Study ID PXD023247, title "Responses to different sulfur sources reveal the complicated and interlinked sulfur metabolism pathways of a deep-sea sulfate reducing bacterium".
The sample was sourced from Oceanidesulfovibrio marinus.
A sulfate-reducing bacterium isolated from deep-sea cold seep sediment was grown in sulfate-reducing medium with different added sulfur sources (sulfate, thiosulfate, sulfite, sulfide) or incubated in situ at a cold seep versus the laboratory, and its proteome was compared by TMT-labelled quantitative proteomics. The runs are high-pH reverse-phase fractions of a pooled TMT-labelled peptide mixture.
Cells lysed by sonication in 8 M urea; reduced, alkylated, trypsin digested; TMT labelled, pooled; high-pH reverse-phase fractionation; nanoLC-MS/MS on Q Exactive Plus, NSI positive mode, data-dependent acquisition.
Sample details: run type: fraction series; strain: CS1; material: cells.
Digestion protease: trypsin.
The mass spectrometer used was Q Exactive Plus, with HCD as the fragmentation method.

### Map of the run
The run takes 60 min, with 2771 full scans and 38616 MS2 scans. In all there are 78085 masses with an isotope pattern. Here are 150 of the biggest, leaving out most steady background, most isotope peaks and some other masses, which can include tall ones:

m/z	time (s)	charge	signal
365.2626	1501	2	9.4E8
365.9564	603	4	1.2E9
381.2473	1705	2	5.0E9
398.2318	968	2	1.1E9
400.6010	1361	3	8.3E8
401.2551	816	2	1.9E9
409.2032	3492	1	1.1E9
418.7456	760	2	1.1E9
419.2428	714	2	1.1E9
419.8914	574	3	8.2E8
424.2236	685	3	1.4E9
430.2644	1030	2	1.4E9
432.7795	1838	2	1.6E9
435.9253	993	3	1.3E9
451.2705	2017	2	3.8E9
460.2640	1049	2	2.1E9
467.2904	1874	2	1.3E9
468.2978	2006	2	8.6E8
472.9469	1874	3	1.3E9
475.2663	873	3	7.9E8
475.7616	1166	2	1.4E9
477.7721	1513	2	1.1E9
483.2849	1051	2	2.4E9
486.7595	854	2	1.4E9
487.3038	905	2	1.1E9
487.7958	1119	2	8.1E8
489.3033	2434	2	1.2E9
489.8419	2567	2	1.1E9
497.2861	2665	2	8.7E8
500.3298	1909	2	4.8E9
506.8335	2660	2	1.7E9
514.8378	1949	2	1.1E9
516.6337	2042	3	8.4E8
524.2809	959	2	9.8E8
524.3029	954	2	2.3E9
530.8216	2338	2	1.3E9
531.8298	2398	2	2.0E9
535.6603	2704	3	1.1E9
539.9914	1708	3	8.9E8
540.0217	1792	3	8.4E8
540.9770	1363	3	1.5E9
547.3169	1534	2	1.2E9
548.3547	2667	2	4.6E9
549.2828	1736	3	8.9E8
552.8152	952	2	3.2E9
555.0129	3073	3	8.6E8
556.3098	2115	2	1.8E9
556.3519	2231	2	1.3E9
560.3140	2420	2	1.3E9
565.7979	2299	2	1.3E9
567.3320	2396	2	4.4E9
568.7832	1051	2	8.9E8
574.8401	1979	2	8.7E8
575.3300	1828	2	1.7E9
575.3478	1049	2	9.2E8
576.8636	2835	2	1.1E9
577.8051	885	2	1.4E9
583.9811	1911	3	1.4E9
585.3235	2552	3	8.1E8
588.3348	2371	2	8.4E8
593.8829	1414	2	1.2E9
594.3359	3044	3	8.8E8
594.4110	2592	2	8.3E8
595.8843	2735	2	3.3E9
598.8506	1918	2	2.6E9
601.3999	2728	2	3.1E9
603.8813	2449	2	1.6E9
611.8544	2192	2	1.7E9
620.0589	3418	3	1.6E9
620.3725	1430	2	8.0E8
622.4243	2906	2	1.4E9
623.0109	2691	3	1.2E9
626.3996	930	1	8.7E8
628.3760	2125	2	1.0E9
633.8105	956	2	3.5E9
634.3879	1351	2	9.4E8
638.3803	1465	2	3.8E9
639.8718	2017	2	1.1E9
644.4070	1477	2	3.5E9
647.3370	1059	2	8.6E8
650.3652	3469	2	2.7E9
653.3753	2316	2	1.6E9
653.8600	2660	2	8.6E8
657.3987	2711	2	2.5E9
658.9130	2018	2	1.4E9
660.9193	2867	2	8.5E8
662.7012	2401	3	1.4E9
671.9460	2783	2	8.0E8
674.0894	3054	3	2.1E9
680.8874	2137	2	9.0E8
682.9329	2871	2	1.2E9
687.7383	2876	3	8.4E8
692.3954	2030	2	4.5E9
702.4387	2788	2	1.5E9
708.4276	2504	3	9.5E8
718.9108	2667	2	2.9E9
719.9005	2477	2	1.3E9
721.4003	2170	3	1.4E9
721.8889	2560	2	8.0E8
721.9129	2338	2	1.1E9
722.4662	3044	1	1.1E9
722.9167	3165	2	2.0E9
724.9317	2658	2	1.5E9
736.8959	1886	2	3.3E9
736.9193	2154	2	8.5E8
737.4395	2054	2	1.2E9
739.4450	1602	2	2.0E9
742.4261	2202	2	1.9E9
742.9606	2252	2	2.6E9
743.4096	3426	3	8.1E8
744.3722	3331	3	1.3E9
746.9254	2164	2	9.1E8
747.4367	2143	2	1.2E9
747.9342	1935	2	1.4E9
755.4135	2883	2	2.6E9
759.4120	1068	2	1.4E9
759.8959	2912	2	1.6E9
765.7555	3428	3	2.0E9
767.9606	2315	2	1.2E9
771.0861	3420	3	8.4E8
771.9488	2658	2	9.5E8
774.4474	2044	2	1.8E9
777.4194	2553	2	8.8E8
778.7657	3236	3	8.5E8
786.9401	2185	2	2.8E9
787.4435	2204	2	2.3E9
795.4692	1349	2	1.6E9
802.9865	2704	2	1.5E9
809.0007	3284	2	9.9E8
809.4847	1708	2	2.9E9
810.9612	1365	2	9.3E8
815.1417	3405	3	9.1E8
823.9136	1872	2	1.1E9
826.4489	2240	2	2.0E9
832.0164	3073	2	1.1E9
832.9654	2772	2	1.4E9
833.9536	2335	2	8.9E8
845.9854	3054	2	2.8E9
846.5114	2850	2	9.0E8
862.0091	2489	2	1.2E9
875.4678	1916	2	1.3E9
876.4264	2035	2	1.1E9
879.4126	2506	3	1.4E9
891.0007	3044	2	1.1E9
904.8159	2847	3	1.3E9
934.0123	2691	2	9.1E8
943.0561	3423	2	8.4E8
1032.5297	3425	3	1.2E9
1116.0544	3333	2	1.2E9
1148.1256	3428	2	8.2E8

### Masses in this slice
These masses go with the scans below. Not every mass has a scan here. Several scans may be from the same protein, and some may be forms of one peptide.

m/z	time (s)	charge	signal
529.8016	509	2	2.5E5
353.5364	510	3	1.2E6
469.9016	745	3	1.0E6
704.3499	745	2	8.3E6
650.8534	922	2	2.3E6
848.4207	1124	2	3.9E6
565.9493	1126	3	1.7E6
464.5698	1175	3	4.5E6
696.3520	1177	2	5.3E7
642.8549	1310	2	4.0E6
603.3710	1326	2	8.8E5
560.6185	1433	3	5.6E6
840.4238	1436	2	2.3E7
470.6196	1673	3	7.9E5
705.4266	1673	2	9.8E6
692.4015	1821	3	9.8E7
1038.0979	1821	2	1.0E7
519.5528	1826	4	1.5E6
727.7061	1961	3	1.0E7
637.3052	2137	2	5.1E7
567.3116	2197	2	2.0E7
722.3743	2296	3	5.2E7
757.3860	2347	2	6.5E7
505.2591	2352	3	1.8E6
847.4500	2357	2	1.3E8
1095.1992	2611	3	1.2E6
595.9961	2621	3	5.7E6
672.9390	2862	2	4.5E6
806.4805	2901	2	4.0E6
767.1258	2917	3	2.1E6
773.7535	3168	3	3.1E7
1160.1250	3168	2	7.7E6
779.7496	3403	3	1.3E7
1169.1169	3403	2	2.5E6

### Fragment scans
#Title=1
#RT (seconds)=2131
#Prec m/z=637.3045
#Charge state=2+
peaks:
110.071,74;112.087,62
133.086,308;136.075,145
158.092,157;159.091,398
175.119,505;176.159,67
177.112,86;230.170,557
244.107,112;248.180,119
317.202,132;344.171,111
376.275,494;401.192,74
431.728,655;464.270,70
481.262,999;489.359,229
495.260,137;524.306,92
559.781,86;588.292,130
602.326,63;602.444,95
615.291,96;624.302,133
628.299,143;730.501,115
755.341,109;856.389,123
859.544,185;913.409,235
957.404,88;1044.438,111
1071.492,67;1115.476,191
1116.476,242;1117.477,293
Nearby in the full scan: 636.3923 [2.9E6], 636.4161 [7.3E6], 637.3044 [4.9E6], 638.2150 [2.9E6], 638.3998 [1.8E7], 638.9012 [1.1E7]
Call: [TMT6plex]-SFC[Carbamidomethyl]MTGWR
Reliability: firm, 99%
Protein: Pyridoxal phosphate-dependent aminotransferase (E8L03_14165, A0ABX6NHG1)
Fragment ions: y1 at 175.119 | y7 at 957.404 | b1 at 317.202 | b2 at 464.270 | b3 at 624.302 | b4 at 755.341 | b5 at 856.389 | b6 at 913.409 | y1-NH3 at 158.092 | y2-NH3 at 344.171 | y3-NH3 at 401.192 | p-H2O²⁺ at 628.299 | immonium R-NH3 at 112.087 | immonium W at 159.091 | intact tag at 230.170

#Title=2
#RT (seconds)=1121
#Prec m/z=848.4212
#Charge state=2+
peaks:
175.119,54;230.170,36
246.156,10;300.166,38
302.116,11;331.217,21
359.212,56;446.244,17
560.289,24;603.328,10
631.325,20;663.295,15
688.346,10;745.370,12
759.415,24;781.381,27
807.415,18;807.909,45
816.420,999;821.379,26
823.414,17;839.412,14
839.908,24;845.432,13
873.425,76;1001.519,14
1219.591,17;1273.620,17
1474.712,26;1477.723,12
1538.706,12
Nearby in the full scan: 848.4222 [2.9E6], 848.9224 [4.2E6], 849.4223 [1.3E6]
Call: [TMT6plex]-ESNAGGQPGM[Oxidation]YLAR
Reliability: firm, 98%
Protein: Aldehyde ferredoxin oxidoreductase (DQK91_14670, A0A6P1ZDK1)
Fragment ions: y1 at 175.119 | y2 at 246.156 | y7 at 823.414 | b1 at 359.212 | b2 at 446.244 | b3 at 560.289 | b4 at 631.325 | b5 at 688.346 | b6 at 745.370 | b7 at 873.425 | y7-CH4SO at 759.415 | y10-CH4SO at 1001.519 | y13-CH4SO at 1273.620 | a1 at 331.217 | a4 at 603.328 | a7 at 845.432 | p-CH4SO²⁺ at 816.420 | p-H2O²⁺ at 839.412 | p-NH3²⁺ at 839.908 | int PGM[Oxidation] at 302.116 | intact tag at 230.170

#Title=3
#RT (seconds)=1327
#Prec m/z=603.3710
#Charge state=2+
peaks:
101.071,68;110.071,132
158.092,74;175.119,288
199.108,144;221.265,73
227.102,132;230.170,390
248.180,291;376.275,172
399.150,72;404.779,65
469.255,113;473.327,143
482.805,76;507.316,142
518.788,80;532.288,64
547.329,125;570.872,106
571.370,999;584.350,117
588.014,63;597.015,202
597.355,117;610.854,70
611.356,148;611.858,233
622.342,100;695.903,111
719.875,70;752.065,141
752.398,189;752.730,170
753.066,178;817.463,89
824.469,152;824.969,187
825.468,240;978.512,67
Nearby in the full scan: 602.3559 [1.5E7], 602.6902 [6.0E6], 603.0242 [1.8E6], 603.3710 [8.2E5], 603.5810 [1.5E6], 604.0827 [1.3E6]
Call: [TMT6plex]-M[Oxidation]LAATPK[TMT6plex]
Reliability: good, 90%
Protein: Sulfotransferase (DQK91_10535, A0A6P1ZGW5)
Fragment ions: y1 at 376.275 | y2 at 473.327 | p-CH4SO²⁺ at 571.370 | intact tag at 230.170

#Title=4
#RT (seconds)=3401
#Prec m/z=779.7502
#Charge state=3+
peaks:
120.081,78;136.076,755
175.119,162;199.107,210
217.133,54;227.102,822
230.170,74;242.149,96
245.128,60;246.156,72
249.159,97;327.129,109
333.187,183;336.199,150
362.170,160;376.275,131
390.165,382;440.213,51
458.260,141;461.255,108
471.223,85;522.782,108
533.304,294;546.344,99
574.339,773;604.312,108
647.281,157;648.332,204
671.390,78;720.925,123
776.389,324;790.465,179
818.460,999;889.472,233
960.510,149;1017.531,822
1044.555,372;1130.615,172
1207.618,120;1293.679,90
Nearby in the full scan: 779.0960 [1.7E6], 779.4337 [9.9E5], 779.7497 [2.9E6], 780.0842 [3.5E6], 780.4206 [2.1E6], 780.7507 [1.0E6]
Call: [TMT6plex]-SGSLPFPEYIGALQDSLSAR
Reliability: firm, 99%
Protein: TolC family protein (E8L03_05520, A0ABX6NCT7)
Fragment ions: y1 at 175.119 | y2 at 246.156 | y3 at 333.187 | y5 at 533.304 | y6 at 648.332 | y7 at 776.389 | y8 at 889.472 | y9 at 960.510 | y10 at 1017.531 | y11 at 1130.615 | y12 at 1293.679 | b3 at 461.255 | b4 at 574.339 | b5 at 671.390 | b6 at 818.460 | b8 at 1044.555 | b9 at 1207.618 | a4 at 546.344 | a6 at 790.465 | int PE-CO at 199.107 | int PF-CO at 217.133 | int PE at 227.102 | int LQ at 242.149 | int PF at 245.128 | int PEY at 390.165 | int PFPE at 471.223 | immonium F at 120.081 | immonium Y at 136.076 | intact tag at 230.170

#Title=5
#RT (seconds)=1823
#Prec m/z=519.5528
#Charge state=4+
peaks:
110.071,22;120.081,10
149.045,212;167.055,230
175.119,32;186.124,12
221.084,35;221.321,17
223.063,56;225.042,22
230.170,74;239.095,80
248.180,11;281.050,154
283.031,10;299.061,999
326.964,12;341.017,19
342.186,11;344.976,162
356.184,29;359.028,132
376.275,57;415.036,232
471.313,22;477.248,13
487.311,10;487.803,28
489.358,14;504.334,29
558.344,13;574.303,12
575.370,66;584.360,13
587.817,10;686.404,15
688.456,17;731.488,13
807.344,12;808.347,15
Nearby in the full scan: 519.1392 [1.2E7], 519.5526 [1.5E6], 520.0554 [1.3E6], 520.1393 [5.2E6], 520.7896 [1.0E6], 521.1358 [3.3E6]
Call: [TMT6plex]-IQSQSTSNVNVIAQK[TMT6plex]
Reliability: good, 90%
Protein: Pyridoxal phosphate-dependent aminotransferase (E8L03_14165, A0ABX6NHG1)
Fragment ions: y1 at 376.275 | y2 at 504.334 | y3 at 575.370 | y4 at 688.456 | b2 at 471.313 | b3 at 558.344 | b4 at 686.404 | y2-NH3 at 487.311 | intact tag at 230.170

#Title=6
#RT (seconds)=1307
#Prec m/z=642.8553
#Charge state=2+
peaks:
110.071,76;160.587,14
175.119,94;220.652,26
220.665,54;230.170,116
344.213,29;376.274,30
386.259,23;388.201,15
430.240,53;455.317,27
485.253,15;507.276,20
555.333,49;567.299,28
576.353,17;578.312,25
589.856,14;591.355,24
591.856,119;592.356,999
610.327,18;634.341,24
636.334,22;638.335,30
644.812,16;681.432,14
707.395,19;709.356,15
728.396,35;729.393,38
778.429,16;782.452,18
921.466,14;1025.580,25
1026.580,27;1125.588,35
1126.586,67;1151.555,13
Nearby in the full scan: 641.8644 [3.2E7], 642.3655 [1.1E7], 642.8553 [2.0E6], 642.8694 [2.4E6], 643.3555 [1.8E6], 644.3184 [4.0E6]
Call: [TMT6plex]-NYAMAEK[TMT6plex]
Reliability: good, 90%
Protein: Aldehyde ferredoxin oxidoreductase (DQK91_14670, A0A6P1ZDK1)
Fragment ions: y1 at 376.274 | y3 at 576.353 | y4 at 707.395 | y5 at 778.429 | b1 at 344.213 | b2 at 507.276 | b3 at 578.312 | b4 at 709.356 | p-NH3²⁺ at 634.341 | intact tag at 230.170
Probably mixed in: [TMT6plex]-GYWIGDTEHAHPGTR, 3+, precursor 642.65. Ions: y1 at 175.119 | y4 at 430.240 | y5 at 567.299 | b3 at 636.334 | y6 at 638.335 | b6 at 921.466 | b8 at 1151.555

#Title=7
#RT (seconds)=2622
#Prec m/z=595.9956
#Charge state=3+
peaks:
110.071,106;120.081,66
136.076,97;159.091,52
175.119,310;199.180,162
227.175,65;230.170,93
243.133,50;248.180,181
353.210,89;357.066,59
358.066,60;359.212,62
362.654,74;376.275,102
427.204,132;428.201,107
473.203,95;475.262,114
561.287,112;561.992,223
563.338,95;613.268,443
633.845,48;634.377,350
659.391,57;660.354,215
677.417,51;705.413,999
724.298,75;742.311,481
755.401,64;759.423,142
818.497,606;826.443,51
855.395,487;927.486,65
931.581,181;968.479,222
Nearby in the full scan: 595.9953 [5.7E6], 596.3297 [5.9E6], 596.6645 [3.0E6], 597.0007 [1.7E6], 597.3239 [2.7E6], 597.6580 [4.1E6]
Call: [TMT6plex]-LGYAAIIIEGEHDR
Reliability: firm, 99%
Protein: Aldehyde ferredoxin oxidoreductase (DQK91_14670, A0A6P1ZDK1)
Fragment ions: y1 at 175.119 | y3 at 427.204 | y5 at 613.268 | y6 at 742.311 | y7 at 855.395 | y7²⁺ at 428.201 | y8 at 968.479 | b3 at 563.338 | b4 at 634.377 | b5 at 705.413 | b6 at 818.497 | b7 at 931.581 | y6-H2O at 724.298 | y6-H2O²⁺ at 362.654 | a5 at 677.417 | int II-CO at 199.180 | int II at 227.175 | int IE at 243.133 | immonium H at 110.071 | immonium Y at 136.076 | intact tag at 230.170

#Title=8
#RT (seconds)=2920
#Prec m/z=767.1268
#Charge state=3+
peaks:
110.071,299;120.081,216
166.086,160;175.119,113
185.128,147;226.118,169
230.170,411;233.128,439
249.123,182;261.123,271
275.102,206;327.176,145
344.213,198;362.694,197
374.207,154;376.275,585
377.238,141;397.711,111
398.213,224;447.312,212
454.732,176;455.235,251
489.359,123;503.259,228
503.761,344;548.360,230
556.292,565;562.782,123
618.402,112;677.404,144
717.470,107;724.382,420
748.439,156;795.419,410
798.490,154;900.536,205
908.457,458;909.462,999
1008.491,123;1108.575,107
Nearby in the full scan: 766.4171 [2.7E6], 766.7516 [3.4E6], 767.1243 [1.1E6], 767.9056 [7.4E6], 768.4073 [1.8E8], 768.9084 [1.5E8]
Call: [TMT6plex]-LTLQQSPQLVSSAVEIK[TMT6plex]
Reliability: good, 90%
Protein: TolC family protein (E8L03_05520, A0ABX6NCT7)
Fragment ions: y1 at 376.275 | y2 at 489.359 | y3 at 618.402 | y4 at 717.470 | b6 at 900.536 | intact tag at 230.170

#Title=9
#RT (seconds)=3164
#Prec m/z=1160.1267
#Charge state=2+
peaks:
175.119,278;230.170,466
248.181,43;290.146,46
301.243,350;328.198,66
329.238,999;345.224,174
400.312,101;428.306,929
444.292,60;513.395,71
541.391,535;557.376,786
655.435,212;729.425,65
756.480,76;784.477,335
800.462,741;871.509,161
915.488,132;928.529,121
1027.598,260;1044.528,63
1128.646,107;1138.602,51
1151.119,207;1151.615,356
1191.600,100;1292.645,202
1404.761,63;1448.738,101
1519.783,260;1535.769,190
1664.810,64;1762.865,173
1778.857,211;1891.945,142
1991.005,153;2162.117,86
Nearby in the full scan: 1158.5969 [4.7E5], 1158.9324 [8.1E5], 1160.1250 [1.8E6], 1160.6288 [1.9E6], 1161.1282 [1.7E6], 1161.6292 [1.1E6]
Call: [TMT6plex]-VVINESGVTFEDAGDLVGLR
Reliability: firm, 99%
Protein: Aldehyde ferredoxin oxidoreductase (DQK91_14670, A0A6P1ZDK1)
Fragment ions: y1 at 175.119 | y3 at 345.224 | y4 at 444.292 | y5 at 557.376 | y7 at 729.425 | y8 at 800.462 | y9 at 915.488 | y10 at 1044.528 | y11 at 1191.600 | y12 at 1292.645 | y14 at 1448.738 | y15 at 1535.769 | y16 at 1664.810 | y17 at 1778.857 | y18 at 1891.945 | y19 at 1991.005 | b1 at 329.238 | b2 at 428.306 | b3 at 541.391 | b4 at 655.435 | b5 at 784.477 | b6 at 871.509 | b7 at 928.529 | b8 at 1027.598 | b9 at 1128.646 | b11 at 1404.761 | b12 at 1519.783 | b15 at 1762.865 | y3-NH3 at 328.198 | a1 at 301.243 | a2 at 400.312 | a3 at 513.395 | a5 at 756.480 | p-H2O²⁺ at 1151.119 | p-NH3²⁺ at 1151.615 | intact tag at 230.170

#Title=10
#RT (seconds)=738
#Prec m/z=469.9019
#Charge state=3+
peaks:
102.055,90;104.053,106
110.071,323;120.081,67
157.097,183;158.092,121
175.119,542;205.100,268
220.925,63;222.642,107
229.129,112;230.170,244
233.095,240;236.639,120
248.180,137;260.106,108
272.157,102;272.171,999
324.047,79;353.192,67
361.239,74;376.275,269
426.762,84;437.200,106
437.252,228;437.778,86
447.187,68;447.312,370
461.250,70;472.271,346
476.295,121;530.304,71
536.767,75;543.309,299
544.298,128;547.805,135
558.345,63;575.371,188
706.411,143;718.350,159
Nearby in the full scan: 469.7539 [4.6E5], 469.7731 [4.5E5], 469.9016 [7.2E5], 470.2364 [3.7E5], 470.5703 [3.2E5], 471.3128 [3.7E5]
Call: [TMT6plex]-NQAM[Oxidation]PAYDPR
Reliability: firm, 99%
Protein: Aldehyde ferredoxin oxidoreductase (DQK91_14670, A0A6P1ZDK1)
Fragment ions: y1 at 175.119 | y2 at 272.171 | y6 at 718.350 | b2 at 472.271 | b3 at 543.309 | y1-NH3 at 158.092 | int PAYD at 447.187 | immonium M at 104.053 | intact tag at 230.170

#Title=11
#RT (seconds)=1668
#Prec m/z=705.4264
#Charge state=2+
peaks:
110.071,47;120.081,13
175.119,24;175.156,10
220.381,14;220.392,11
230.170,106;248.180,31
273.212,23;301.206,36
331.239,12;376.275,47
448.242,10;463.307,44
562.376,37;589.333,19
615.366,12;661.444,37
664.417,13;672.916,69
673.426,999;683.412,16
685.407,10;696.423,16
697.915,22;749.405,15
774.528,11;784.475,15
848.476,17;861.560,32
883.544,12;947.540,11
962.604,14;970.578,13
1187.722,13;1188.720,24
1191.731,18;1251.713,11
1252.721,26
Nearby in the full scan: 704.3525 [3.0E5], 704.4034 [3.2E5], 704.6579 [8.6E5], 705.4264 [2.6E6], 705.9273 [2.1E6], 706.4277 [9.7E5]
Call: [TMT6plex]-AM[Oxidation]TSIVVSK[TMT6plex]
Reliability: firm, 99%
Protein: Aldehyde ferredoxin oxidoreductase (DQK91_14670, A0A6P1ZDK1)
Fragment ions: y1 at 376.275 | y2 at 463.307 | y3 at 562.376 | y4 at 661.444 | y5 at 774.528 | y6 at 861.560 | y7 at 962.604 | b1 at 301.206 | b2 at 448.242 | b5 at 749.405 | b6 at 848.476 | b7 at 947.540 | b5-CH4SO at 685.407 | b6-CH4SO at 784.475 | b7-CH4SO at 883.544 | b8-CH4SO at 970.578 | a1 at 273.212 | p-CH4SO²⁺ at 673.426 | p-H2O²⁺ at 696.423 | intact tag at 230.170

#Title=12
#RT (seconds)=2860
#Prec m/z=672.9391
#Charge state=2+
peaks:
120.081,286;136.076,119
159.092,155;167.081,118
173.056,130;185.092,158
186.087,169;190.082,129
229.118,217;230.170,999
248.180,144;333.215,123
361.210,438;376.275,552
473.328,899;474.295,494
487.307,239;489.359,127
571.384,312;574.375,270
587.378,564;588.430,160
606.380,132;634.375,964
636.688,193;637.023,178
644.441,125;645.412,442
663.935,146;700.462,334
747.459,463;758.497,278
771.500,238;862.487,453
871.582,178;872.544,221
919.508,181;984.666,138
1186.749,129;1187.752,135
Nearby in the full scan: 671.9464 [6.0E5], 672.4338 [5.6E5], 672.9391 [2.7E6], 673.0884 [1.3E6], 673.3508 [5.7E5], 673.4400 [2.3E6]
Call: [TMT6plex]-MLLIATPK[TMT6plex]
Reliability: firm, 99%
Protein: Sulfotransferase (DQK91_10535, A0A6P1ZGW5)
Fragment ions: y1 at 376.275 | y2 at 473.328 | y3 at 574.375 | y4 at 645.412 | y5 at 758.497 | y6 at 871.582 | y7 at 984.666 | b1 at 361.210 | b2 at 474.295 | b3 at 587.378 | b4 at 700.462 | b5 at 771.500 | b6 at 872.544 | a1 at 333.215 | p-H2O²⁺ at 663.935 | intact tag at 230.170

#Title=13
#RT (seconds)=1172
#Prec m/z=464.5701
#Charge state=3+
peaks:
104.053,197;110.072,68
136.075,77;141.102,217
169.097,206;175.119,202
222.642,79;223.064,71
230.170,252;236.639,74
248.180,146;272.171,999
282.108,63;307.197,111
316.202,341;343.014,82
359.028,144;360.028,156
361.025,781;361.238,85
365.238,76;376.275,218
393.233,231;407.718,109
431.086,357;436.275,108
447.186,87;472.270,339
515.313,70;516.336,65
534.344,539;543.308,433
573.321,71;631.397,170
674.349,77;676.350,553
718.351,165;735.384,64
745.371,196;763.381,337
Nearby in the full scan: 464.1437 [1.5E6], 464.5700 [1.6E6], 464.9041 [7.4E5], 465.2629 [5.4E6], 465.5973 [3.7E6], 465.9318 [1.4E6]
Compared with scan 10, the neutral mass is about 16.00 Da lighter. The peaks in common include that scan's b2, b3, y1, y2 and y6.
Call: [TMT6plex]-NQAMPAYDPR
Reliability: firm, 99%
Protein: Aldehyde ferredoxin oxidoreductase (DQK91_14670, A0A6P1ZDK1)
Fragment ions: y1 at 175.119 | y2 at 272.171 | y6 at 718.351 | b2 at 472.270 | b3 at 543.308 | b4 at 674.349 | a3 at 515.313 | int PAYD at 447.186 | immonium M at 104.053 | immonium Y at 136.075 | intact tag at 230.170

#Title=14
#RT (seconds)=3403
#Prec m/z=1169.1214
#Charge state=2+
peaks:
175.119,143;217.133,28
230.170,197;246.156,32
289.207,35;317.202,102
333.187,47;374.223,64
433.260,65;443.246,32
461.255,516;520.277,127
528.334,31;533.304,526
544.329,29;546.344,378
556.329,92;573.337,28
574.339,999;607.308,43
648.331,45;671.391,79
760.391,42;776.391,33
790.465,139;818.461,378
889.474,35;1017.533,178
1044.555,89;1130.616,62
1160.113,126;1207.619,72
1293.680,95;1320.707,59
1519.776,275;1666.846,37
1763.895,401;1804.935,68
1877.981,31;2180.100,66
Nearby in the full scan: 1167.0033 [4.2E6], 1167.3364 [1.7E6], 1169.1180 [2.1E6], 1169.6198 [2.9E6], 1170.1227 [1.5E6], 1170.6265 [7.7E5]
The same neutral mass as scan 4, at another charge and at about the same time. Recurring here: that scan's y3, y5, y6, y7, y8, y10, y11 and y12.
Call: [TMT6plex]-SGSLPFPEYIGALQDSLSAR
Reliability: firm, 99%
Protein: TolC family protein (E8L03_05520, A0ABX6NCT7)
Fragment ions: y1 at 175.119 | y2 at 246.156 | y3 at 333.187 | y5 at 533.304 | y6 at 648.331 | y7 at 776.391 | y8 at 889.474 | y10 at 1017.533 | y11 at 1130.616 | y12 at 1293.680 | y14 at 1519.776 | y14²⁺ at 760.391 | y15 at 1666.846 | y16 at 1763.895 | b1 at 317.202 | b2 at 374.223 | b3 at 461.255 | b4 at 574.339 | b5 at 671.391 | b6 at 818.461 | b8 at 1044.555 | b9 at 1207.619 | b10 at 1320.707 | b15 at 1804.935 | b3-H2O at 443.246 | b4-H2O at 556.329 | a1 at 289.207 | a3 at 433.260 | a4 at 546.344 | a6 at 790.465 | p-H2O²⁺ at 1160.113 | intact tag at 230.170

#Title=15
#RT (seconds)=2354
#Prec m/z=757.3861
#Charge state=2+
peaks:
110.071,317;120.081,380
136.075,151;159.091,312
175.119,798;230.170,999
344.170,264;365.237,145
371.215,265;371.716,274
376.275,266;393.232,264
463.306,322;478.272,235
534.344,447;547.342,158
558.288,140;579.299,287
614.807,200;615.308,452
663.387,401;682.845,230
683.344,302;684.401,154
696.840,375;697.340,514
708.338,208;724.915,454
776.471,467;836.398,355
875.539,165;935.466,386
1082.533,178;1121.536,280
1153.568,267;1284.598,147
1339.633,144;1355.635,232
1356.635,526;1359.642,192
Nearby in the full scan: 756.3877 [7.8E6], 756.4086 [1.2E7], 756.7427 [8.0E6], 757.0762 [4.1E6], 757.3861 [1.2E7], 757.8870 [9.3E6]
Call: [TMT6plex]-YGEEQVFAWR
Reliability: firm, 99%
Protein: 2,3-bisphosphoglycerate-dependent phosphoglycerate mutase (gpmA, A0A6P1Z9N9)
Fragment ions: y1 at 175.119 | y9 at 1121.536 | b1 at 393.232 | b3 at 579.299 | b4 at 708.338 | b5 at 836.398 | b6 at 935.466 | b7 at 1082.533 | b8 at 1153.568 | y2-NH3 at 344.170 | a1 at 365.237 | immonium F at 120.081 | immonium Y at 136.075 | immonium W at 159.091 | intact tag at 230.170
Probably mixed in: [TMT6plex]-GLFHGVNC[Carbamidomethyl]NYVLEASK[TMT6plex], 3+, precursor 756.07. Ions: y1 at 376.275 | y2 at 463.306 | y3 at 534.344 | b3 at 547.342 | y4 at 663.387 | b4 at 684.401 | y5 at 776.471 | y6 at 875.539

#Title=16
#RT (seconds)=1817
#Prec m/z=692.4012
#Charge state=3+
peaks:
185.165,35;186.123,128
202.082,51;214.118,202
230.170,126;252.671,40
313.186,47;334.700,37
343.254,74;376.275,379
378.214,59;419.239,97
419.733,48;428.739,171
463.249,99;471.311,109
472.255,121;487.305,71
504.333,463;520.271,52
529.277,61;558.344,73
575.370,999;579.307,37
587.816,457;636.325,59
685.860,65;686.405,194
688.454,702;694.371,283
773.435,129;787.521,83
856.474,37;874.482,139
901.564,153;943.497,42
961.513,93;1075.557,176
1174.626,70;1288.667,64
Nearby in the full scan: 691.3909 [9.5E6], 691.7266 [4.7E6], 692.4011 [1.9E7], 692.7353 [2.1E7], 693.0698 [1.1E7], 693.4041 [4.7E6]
Same neutral mass as scan 5, at another charge and at about the same time. Recurring here: that scan's b2, b3, b4, y1, y2, y3 and y4.
Call: [TMT6plex]-IQSQSTSNVNVIAQK[TMT6plex]
Reliability: firm, 99%
Protein: Pyridoxal phosphate-dependent aminotransferase (E8L03_14165, A0ABX6NHG1)
Fragment ions: y1 at 376.275 | y2 at 504.333 | y2²⁺ at 252.671 | y3 at 575.370 | y4 at 688.454 | y5 at 787.521 | y6 at 901.564 | b1 at 343.254 | b2 at 471.311 | b3 at 558.344 | b4 at 686.405 | b5 at 773.435 | b6 at 874.482 | b7 at 961.513 | b8 at 1075.557 | b9 at 1174.626 | b10 at 1288.667 | y2-NH3 at 487.305 | b6-H2O at 856.474 | b7-H2O at 943.497 | int NV-CO at 186.123 | int SN at 202.082 | int NV at 214.118 | int VNV at 313.186 | intact tag at 230.170

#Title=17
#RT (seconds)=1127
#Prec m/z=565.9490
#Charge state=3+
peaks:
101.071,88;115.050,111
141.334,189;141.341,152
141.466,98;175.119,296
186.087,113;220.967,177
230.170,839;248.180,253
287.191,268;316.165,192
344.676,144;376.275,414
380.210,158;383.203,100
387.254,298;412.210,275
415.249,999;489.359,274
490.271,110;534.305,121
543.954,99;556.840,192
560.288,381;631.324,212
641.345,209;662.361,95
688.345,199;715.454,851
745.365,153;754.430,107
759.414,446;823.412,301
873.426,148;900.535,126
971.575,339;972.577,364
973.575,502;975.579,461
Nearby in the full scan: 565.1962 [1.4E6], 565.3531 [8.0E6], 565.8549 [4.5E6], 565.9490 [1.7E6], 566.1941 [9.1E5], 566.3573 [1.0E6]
Same neutral mass as scan 2, at another charge and at about the same time. Shared peaks include scan 2's b3, b4, b5, b6, b7, y1 and y7.
Call: [TMT6plex]-ESNAGGQPGM[Oxidation]YLAR
Reliability: good, 90%
Protein: Aldehyde ferredoxin oxidoreductase (DQK91_14670, A0A6P1ZDK1)
Fragment ions: y1 at 175.119 | y7 at 823.412 | y7²⁺ at 412.210 | b3 at 560.288 | b4 at 631.324 | b5 at 688.345 | b6 at 745.365 | b7 at 873.426 | y6-CH4SO at 662.361 | y7-CH4SO at 759.414 | y7-CH4SO²⁺ at 380.210 | immonium Q at 101.071 | intact tag at 230.170

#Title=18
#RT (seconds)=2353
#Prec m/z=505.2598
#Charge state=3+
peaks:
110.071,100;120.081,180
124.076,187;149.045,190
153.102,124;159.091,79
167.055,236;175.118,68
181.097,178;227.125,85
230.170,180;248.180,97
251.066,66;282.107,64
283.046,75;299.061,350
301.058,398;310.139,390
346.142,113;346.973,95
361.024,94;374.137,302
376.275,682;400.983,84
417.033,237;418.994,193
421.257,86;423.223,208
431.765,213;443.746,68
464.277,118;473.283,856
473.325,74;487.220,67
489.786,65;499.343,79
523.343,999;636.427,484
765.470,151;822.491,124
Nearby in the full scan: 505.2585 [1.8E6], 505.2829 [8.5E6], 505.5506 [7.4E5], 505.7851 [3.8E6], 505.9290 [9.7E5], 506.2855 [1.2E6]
Call: [TMT6plex]-YGEEQVFAWR
Reliability: tentative, 60%
Other possibilities: something unlisted [tentative, 40%]
Protein: 2,3-bisphosphoglycerate-dependent phosphoglycerate mutase (gpmA, A0A6P1Z9N9), if the peptide is right
Fragment ions: y1 at 175.118 | immonium F at 120.081 | immonium W at 159.091 | intact tag at 230.170

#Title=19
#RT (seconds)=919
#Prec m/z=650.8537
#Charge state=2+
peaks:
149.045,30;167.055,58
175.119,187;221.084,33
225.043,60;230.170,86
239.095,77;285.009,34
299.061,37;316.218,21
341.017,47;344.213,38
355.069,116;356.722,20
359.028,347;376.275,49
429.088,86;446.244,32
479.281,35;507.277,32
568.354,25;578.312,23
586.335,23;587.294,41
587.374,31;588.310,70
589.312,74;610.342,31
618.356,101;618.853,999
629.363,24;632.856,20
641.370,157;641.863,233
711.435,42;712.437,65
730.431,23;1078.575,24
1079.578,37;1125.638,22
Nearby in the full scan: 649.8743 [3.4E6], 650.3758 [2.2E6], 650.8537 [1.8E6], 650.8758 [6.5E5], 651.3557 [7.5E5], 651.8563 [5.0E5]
Relative to scan 6, the neutral mass is about 16.00 Da heavier. Shared peaks include scan 6's b1, b2, b3 and y1.
Call: [TMT6plex]-NYAM[Oxidation]AEK[TMT6plex]
Reliability: good, 90%
Protein: Aldehyde ferredoxin oxidoreductase (DQK91_14670, A0A6P1ZDK1)
Fragment ions: y1 at 376.275 | b1 at 344.213 | b2 at 507.277 | b3 at 578.312 | y5-CH4SO at 730.431 | a1 at 316.218 | a2 at 479.281 | p-CH4SO²⁺ at 618.853 | intact tag at 230.170

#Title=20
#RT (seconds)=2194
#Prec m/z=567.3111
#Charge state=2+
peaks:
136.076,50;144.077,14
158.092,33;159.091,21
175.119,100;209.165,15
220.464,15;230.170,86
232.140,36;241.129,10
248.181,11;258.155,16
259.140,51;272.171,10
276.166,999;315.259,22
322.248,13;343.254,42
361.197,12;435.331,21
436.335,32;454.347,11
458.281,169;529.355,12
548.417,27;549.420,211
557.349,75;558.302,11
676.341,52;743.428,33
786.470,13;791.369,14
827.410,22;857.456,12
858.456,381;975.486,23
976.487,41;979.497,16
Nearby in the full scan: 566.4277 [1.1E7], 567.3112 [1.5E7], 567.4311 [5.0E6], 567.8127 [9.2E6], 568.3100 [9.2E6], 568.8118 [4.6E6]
Call: [TMT6plex]-LDVWDTR
Reliability: firm, 99%
Protein: TolC family protein (E8L03_05520, A0ABX6NCT7)
Fragment ions: y1 at 175.119 | y2 at 276.166 | y5 at 676.341 | y6 at 791.369 | b1 at 343.254 | b2 at 458.281 | b3 at 557.349 | b4 at 743.428 | b5 at 858.456 | y1-NH3 at 158.092 | y2-H2O at 258.155 | y2-NH3 at 259.140 | a1 at 315.259 | a3 at 529.355 | p-H2O²⁺ at 558.302 | immonium W at 159.091 | intact tag at 230.170

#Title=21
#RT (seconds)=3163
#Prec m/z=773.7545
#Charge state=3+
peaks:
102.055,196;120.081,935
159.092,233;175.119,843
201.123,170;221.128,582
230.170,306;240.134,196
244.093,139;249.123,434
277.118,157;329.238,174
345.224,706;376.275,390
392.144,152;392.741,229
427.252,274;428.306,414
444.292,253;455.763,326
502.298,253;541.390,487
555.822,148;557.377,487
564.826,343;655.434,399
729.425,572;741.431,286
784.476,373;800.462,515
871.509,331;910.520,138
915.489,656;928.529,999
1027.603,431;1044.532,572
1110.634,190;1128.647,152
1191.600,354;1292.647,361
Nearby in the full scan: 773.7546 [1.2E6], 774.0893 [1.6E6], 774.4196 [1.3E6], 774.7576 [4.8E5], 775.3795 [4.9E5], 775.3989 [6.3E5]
Same neutral mass as scan 9, at another charge and at about the same time. The peaks in common include scan 9's y4, y5, y7, y8, y9, y10, y11 and y12.
Call: [TMT6plex]-VVINESGVTFEDAGDLVGLR
Reliability: firm, 99%
Protein: Aldehyde ferredoxin oxidoreductase (DQK91_14670, A0A6P1ZDK1)
Fragment ions: y1 at 175.119 | y3 at 345.224 | y4 at 444.292 | y5 at 557.377 | y7 at 729.425 | y8 at 800.462 | y9 at 915.489 | y10 at 1044.532 | y11 at 1191.600 | y12 at 1292.647 | b1 at 329.238 | b2 at 428.306 | b3 at 541.390 | b4 at 655.434 | b5 at 784.476 | b6 at 871.509 | b7 at 928.529 | b8 at 1027.603 | b9 at 1128.647 | b7-H2O at 910.520 | b9-H2O at 1110.634 | int VT at 201.123 | int TF-CO at 221.128 | int NE at 244.093 | int TF at 249.123 | int FE at 277.118 | int FED at 392.144 | immonium E at 102.055 | immonium F at 120.081 | intact tag at 230.170

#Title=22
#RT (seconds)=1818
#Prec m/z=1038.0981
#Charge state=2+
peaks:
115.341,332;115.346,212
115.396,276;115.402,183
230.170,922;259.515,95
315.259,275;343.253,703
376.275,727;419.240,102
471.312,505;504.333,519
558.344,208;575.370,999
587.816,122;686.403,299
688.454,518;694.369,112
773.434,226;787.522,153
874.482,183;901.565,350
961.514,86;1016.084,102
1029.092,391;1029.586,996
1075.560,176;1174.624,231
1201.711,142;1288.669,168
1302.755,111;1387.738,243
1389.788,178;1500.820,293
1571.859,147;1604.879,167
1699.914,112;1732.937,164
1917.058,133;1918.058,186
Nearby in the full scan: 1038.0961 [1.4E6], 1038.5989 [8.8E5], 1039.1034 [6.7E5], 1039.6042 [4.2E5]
The same neutral mass as scan 16, at another charge and at about the same time. Shared peaks include scan 16's b9, b10, y1, y2, y3, y4, y5 and y6.
Call: [TMT6plex]-IQSQSTSNVNVIAQK[TMT6plex]
Reliability: firm, 99%
Protein: Pyridoxal phosphate-dependent aminotransferase (E8L03_14165, A0ABX6NHG1)
Fragment ions: y1 at 376.275 | y2 at 504.333 | y3 at 575.370 | y4 at 688.454 | y5 at 787.522 | y6 at 901.565 | y9 at 1201.711 | y10 at 1302.755 | y11 at 1389.788 | y13 at 1604.879 | y14 at 1732.937 | b1 at 343.253 | b2 at 471.312 | b3 at 558.344 | b4 at 686.403 | b5 at 773.434 | b6 at 874.482 | b7 at 961.514 | b8 at 1075.560 | b9 at 1174.624 | b10 at 1288.669 | b11 at 1387.738 | b12 at 1500.820 | b13 at 1571.859 | b14 at 1699.914 | a1 at 315.259 | p-H2O²⁺ at 1029.092 | p-NH3²⁺ at 1029.586 | intact tag at 230.170

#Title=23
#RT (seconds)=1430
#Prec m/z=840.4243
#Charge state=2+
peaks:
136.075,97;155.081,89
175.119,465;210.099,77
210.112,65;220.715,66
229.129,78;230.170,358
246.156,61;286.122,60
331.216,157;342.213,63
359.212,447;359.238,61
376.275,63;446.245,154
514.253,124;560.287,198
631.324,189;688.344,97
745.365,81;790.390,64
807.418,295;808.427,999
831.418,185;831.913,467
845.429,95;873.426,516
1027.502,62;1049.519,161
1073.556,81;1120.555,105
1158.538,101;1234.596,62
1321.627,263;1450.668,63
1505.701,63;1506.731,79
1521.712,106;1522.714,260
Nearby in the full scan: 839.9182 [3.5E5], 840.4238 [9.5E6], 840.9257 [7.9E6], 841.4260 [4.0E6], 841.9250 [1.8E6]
Against scan 17, the neutral mass is about 15.99 Da lighter. The peaks in common include scan 17's b3, b4, b5, b6, b7 and y1. Shifted by that mass: scan 17's y7 to 807.418.
Call: [TMT6plex]-ESNAGGQPGMYLAR
Reliability: firm, 99%
Protein: Aldehyde ferredoxin oxidoreductase (DQK91_14670, A0A6P1ZDK1)
Fragment ions: y1 at 175.119 | y2 at 246.156 | y3 at 359.238 | y7 at 807.418 | y10 at 1049.519 | y11 at 1120.555 | y12 at 1234.596 | b1 at 359.212 | b2 at 446.245 | b3 at 560.287 | b4 at 631.324 | b5 at 688.344 | b6 at 745.365 | b7 at 873.426 | b9 at 1027.502 | b10 at 1158.538 | y2-NH3 at 229.129 | y3-NH3 at 342.213 | y7-NH3 at 790.390 | a1 at 331.216 | a7 at 845.429 | p-H2O²⁺ at 831.418 | p-NH3²⁺ at 831.913 | int PG at 155.081 | int PGM at 286.122 | immonium Y at 136.075 | intact tag at 230.170

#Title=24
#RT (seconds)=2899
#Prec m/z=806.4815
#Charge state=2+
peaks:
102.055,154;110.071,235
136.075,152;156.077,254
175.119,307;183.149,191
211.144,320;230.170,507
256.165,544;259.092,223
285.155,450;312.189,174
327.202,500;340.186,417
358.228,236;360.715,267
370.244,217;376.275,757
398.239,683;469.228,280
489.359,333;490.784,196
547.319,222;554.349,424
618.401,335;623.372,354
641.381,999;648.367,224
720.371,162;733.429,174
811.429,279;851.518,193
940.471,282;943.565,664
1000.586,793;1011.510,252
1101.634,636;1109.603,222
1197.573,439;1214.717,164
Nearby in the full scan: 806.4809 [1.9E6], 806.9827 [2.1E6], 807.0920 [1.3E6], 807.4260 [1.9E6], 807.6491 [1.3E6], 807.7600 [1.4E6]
Call: AAIAALTGPLDELK[TMT6plex]
Reliability: firm, 99%
Protein: Pyridoxal phosphate-dependent aminotransferase (E8L03_14165, A0ABX6NHG1)
Fragment ions: y1 at 376.275 | y2 at 489.359 | y3 at 618.401 | y4 at 733.429 | y6 at 943.565 | y7 at 1000.586 | y8 at 1101.634 | y9 at 1214.717 | b3 at 256.165 | b4 at 327.202 | b5 at 398.239 | a5 at 370.244 | immonium E at 102.055 | intact tag at 230.170

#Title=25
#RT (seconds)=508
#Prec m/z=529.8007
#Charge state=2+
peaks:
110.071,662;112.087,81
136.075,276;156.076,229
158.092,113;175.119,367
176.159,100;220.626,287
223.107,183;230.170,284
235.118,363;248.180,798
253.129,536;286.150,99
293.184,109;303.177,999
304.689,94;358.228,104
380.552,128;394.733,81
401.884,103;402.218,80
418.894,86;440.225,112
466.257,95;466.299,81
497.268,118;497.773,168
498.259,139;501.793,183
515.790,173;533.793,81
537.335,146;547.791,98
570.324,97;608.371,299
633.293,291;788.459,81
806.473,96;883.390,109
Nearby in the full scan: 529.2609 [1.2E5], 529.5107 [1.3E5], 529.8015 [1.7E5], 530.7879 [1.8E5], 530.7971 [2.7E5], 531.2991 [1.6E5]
Call: [TMT6plex]-VHAAPTPH
Reliability: firm, 99%
Protein: Sulfotransferase (DQK91_10535, A0A6P1ZGW5)
Fragment ions: y1 at 156.076 | y2 at 253.129 | b2 at 466.299 | b3 at 537.335 | b4 at 608.371 | b4²⁺ at 304.689 | b6 at 806.473 | y2-H2O at 235.118 | b6-H2O at 788.459 | b6-H2O²⁺ at 394.733 | immonium H at 110.071 | intact tag at 230.170

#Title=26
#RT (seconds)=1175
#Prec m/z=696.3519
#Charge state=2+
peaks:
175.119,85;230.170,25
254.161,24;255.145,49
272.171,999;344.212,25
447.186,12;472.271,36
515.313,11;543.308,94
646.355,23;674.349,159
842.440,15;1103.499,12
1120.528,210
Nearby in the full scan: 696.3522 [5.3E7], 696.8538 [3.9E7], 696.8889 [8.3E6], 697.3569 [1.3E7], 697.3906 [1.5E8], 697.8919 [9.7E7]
Same neutral mass as scan 13, at another charge and at about the same time. Recurring here: that scan's b2, b3, b4, y1 and y2.
Call: [TMT6plex]-NQAMPAYDPR
Reliability: firm, 99%
Protein: Aldehyde ferredoxin oxidoreductase (DQK91_14670, A0A6P1ZDK1)
Fragment ions: y1 at 175.119 | y2 at 272.171 | b1 at 344.212 | b2 at 472.271 | b3 at 543.308 | b4 at 674.349 | b6 at 842.440 | b8 at 1120.528 | y2-H2O at 254.161 | y2-NH3 at 255.145 | b8-NH3 at 1103.499 | a3 at 515.313 | a4 at 646.355 | int PAYD at 447.186 | intact tag at 230.170

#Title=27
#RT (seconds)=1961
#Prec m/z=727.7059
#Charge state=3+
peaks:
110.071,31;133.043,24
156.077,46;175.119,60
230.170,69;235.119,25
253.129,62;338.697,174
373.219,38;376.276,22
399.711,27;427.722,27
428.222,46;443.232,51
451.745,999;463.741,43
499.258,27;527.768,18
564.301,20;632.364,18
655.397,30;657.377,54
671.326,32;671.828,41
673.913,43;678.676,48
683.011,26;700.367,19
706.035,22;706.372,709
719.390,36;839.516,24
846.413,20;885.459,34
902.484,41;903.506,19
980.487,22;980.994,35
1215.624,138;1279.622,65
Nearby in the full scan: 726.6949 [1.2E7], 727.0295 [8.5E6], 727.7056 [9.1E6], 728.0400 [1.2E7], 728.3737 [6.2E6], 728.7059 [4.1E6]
Call: [TMT6plex]-M[Oxidation]LAASIAC[Carbamidomethyl]TDPEFRPTR
Reliability: firm, 99%
Protein: Aldehyde ferredoxin oxidoreductase (DQK91_14670, A0A6P1ZDK1)
Fragment ions: y1 at 175.119 | y3 at 373.219 | y5²⁺ at 338.697 | y7 at 902.484 | y7²⁺ at 451.745 | y15²⁺ at 846.413 | b4 at 632.364 | b5 at 719.390 | b10 at 1279.622 | y7-NH3 at 885.459 | y7-NH3²⁺ at 443.232 | b5-CH4SO at 655.397 | b7-CH4SO at 839.516 | b10-CH4SO at 1215.624 | p-CH4SO³⁺ at 706.372 | immonium C(cam) at 133.043 | intact tag at 230.170

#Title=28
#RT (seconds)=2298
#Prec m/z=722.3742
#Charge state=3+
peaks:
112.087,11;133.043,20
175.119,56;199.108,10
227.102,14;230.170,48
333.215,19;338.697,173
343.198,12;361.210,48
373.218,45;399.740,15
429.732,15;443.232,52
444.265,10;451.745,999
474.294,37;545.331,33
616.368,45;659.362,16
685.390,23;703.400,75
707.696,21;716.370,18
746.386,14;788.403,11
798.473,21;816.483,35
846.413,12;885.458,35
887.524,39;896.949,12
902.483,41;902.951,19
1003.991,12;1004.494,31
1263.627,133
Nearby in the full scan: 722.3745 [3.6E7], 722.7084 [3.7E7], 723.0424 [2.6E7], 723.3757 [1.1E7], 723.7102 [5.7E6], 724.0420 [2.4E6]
Against scan 27, the neutral mass is about 16.00 Da lighter. The peaks in common include scan 27's y1, y3, y5²⁺, y7, y7²⁺ and y15²⁺. Shifted by that mass: that scan's b4 to 616.368, b5 to 703.400, b10 to 1263.627.
Call: [TMT6plex]-MLAASIAC[Carbamidomethyl]TDPEFRPTR
Reliability: firm, 99%
Protein: Aldehyde ferredoxin oxidoreductase (DQK91_14670, A0A6P1ZDK1)
Fragment ions: y1 at 175.119 | y3 at 373.218 | y5²⁺ at 338.697 | y7 at 902.483 | y7²⁺ at 451.745 | y15²⁺ at 846.413 | y16²⁺ at 902.951 | b1 at 361.210 | b2 at 474.294 | b3 at 545.331 | b4 at 616.368 | b5 at 703.400 | b6 at 816.483 | b7 at 887.524 | b10 at 1263.627 | b14²⁺ at 896.949 | y5-NH3 at 659.362 | y6-NH3 at 788.403 | y7-NH3 at 885.458 | y7-NH3²⁺ at 443.232 | b5-H2O at 685.390 | b6-H2O at 798.473 | a1 at 333.215 | p-H2O³⁺ at 716.370 | int PT at 199.108 | int PE at 227.102 | int LAAS at 343.198 | immonium R-NH3 at 112.087 | immonium C(cam) at 133.043 | intact tag at 230.170

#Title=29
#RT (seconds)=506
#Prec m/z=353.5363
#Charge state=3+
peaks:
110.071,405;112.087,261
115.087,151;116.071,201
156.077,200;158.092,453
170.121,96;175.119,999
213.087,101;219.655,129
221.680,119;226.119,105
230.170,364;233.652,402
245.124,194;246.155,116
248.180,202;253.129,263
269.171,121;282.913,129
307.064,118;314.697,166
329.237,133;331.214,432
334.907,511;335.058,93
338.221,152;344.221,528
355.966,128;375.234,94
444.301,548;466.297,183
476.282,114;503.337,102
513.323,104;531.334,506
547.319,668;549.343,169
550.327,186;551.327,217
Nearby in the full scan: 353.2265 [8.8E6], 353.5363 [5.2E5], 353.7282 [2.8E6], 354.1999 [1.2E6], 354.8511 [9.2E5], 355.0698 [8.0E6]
Same neutral mass as scan 25, in a different charge state and at about the same time. The peaks in common include scan 25's b2, y1 and y2.
Call: [TMT6plex]-VHAAPTPH
Reliability: firm, 98%
Protein: Sulfotransferase (DQK91_10535, A0A6P1ZGW5)
Fragment ions: y1 at 156.077 | y2 at 253.129 | y4²⁺ at 226.119 | b1 at 329.237 | b2 at 466.297 | b2²⁺ at 233.652 | b3²⁺ at 269.171 | immonium H at 110.071 | intact tag at 230.170

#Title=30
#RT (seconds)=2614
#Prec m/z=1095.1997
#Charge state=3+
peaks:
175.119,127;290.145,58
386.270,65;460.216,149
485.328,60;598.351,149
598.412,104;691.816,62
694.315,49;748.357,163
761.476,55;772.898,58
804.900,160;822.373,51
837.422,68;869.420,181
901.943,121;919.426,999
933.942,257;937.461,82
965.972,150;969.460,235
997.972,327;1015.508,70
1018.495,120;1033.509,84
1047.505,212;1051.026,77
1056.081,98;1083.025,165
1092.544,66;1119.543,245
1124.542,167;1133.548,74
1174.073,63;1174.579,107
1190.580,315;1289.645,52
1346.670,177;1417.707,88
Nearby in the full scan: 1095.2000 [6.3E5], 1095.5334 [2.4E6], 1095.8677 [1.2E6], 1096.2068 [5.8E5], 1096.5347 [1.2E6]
Call: [TMT6plex]-RPDSTTM[Oxidation]C[Carbamidomethyl]TSLLEEAGVATVPGAAFGEDR
Reliability: firm, 99%
Protein: Pyridoxal phosphate-dependent aminotransferase (E8L03_14165, A0ABX6NHG1)
Fragment ions: y1 at 175.119 | y2 at 290.145 | y6 at 694.315 | y8 at 822.373 | y9 at 919.426 | y9²⁺ at 460.216 | y10 at 1018.495 | y11 at 1119.543 | y12 at 1190.580 | y13 at 1289.645 | y14 at 1346.670 | y15 at 1417.707 | b1 at 386.270 | b3 at 598.351 | b10²⁺ at 691.816 | b11²⁺ at 748.357 | b12²⁺ at 804.900 | b13²⁺ at 869.420 | b14²⁺ at 933.942 | b15²⁺ at 969.460 | b16²⁺ at 997.972 | b17²⁺ at 1047.505 | b18²⁺ at 1083.025 | b19²⁺ at 1133.548 | b19-H2O²⁺ at 1124.542 | b20-H2O²⁺ at 1174.073 | b20-NH3²⁺ at 1174.579

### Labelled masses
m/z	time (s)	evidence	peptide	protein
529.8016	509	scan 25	[TMT6plex]-VHAAPTPH	Sulfotransferase (A0A6P1ZGW5)
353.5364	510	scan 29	[TMT6plex]-VHAAPTPH	Sulfotransferase (A0A6P1ZGW5)
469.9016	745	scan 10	[TMT6plex]-NQAM[Oxidation]PAYDPR	Aldehyde ferredoxin oxidoreductase (A0A6P1ZDK1)
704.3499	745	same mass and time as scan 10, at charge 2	[TMT6plex]-NQAM[Oxidation]PAYDPR	Aldehyde ferredoxin oxidoreductase (A0A6P1ZDK1)
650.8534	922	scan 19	[TMT6plex]-NYAM[Oxidation]AEK[TMT6plex]	Aldehyde ferredoxin oxidoreductase (A0A6P1ZDK1)
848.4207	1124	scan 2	[TMT6plex]-ESNAGGQPGM[Oxidation]YLAR	Aldehyde ferredoxin oxidoreductase (A0A6P1ZDK1)
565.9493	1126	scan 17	[TMT6plex]-ESNAGGQPGM[Oxidation]YLAR	Aldehyde ferredoxin oxidoreductase (A0A6P1ZDK1)
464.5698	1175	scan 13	[TMT6plex]-NQAMPAYDPR	Aldehyde ferredoxin oxidoreductase (A0A6P1ZDK1)
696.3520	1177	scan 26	[TMT6plex]-NQAMPAYDPR	Aldehyde ferredoxin oxidoreductase (A0A6P1ZDK1)
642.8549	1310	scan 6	[TMT6plex]-NYAMAEK[TMT6plex]	Aldehyde ferredoxin oxidoreductase (A0A6P1ZDK1)
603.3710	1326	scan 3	[TMT6plex]-M[Oxidation]LAATPK[TMT6plex]	Sulfotransferase (A0A6P1ZGW5)
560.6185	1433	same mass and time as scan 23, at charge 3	[TMT6plex]-ESNAGGQPGMYLAR	Aldehyde ferredoxin oxidoreductase (A0A6P1ZDK1)
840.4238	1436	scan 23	[TMT6plex]-ESNAGGQPGMYLAR	Aldehyde ferredoxin oxidoreductase (A0A6P1ZDK1)
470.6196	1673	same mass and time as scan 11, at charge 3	[TMT6plex]-AM[Oxidation]TSIVVSK[TMT6plex]	Aldehyde ferredoxin oxidoreductase (A0A6P1ZDK1)
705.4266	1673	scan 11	[TMT6plex]-AM[Oxidation]TSIVVSK[TMT6plex]	Aldehyde ferredoxin oxidoreductase (A0A6P1ZDK1)
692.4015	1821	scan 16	[TMT6plex]-IQSQSTSNVNVIAQK[TMT6plex]	Pyridoxal phosphate-dependent aminotransferase (A0ABX6NHG1)
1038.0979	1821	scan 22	[TMT6plex]-IQSQSTSNVNVIAQK[TMT6plex]	Pyridoxal phosphate-dependent aminotransferase (A0ABX6NHG1)
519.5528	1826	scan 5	[TMT6plex]-IQSQSTSNVNVIAQK[TMT6plex]	Pyridoxal phosphate-dependent aminotransferase (A0ABX6NHG1)
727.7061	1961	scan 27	[TMT6plex]-M[Oxidation]LAASIAC[Carbamidomethyl]TDPEFRPTR	Aldehyde ferredoxin oxidoreductase (A0A6P1ZDK1)
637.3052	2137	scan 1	[TMT6plex]-SFC[Carbamidomethyl]MTGWR	Pyridoxal phosphate-dependent aminotransferase (A0ABX6NHG1)
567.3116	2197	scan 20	[TMT6plex]-LDVWDTR	TolC family protein (A0ABX6NCT7)
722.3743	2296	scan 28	[TMT6plex]-MLAASIAC[Carbamidomethyl]TDPEFRPTR	Aldehyde ferredoxin oxidoreductase (A0A6P1ZDK1)
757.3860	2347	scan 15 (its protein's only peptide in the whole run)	[TMT6plex]-YGEEQVFAWR	gpmA (rests on one peptide)
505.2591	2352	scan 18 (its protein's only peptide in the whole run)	[TMT6plex]-YGEEQVFAWR (uncertain)	gpmA, if the peptide is right (rests on one peptide)
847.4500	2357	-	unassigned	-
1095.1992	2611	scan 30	[TMT6plex]-RPDSTTM[Oxidation]C[Carbamidomethyl]TSLLEEAGVATVPGAAFGEDR	Pyridoxal phosphate-dependent aminotransferase (A0ABX6NHG1)
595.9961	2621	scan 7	[TMT6plex]-LGYAAIIIEGEHDR	Aldehyde ferredoxin oxidoreductase (A0A6P1ZDK1)
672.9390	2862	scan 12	[TMT6plex]-MLLIATPK[TMT6plex]	Sulfotransferase (A0A6P1ZGW5)
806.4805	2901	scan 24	AAIAALTGPLDELK[TMT6plex]	Pyridoxal phosphate-dependent aminotransferase (A0ABX6NHG1)
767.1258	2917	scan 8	[TMT6plex]-LTLQQSPQLVSSAVEIK[TMT6plex]	TolC family protein (A0ABX6NCT7)
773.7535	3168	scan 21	[TMT6plex]-VVINESGVTFEDAGDLVGLR	Aldehyde ferredoxin oxidoreductase (A0A6P1ZDK1)
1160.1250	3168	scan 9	[TMT6plex]-VVINESGVTFEDAGDLVGLR	Aldehyde ferredoxin oxidoreductase (A0A6P1ZDK1)
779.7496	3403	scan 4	[TMT6plex]-SGSLPFPEYIGALQDSLSAR	TolC family protein (A0ABX6NCT7)
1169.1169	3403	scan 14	[TMT6plex]-SGSLPFPEYIGALQDSLSAR	TolC family protein (A0ABX6NCT7)

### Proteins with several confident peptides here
- Scans 1, 5, 16, 22, 24 and 30: 4 peptides of Pyridoxal phosphate-dependent aminotransferase (E8L03_14165, A0ABX6NHG1). These scans cover residues 238-245, 262-290 and 336-364 of its 391 residues.
- Scans 2, 6, 7, 9, 10, 11, 13, 17, 19, 21, 23, 26, 27 and 28: 7 peptides of Aldehyde ferredoxin oxidoreductase (DQK91_14670, A0A6P1ZDK1). These scans cover residues 32-40, 87-114, 121-147, 169-185 and 417-426 of its 579 residues.
- Scans 3, 12, 25 and 29: 3 peptides of Sulfotransferase (DQK91_10535, A0A6P1ZGW5). These scans cover residues 1-8, 78-85 and 89-95 of its 207 residues.
- Scans 4, 8, 14 and 20: 3 peptides of TolC family protein (E8L03_05520, A0ABX6NCT7). These scans cover residues 76-92, 96-102 and 412-431 of its 467 residues.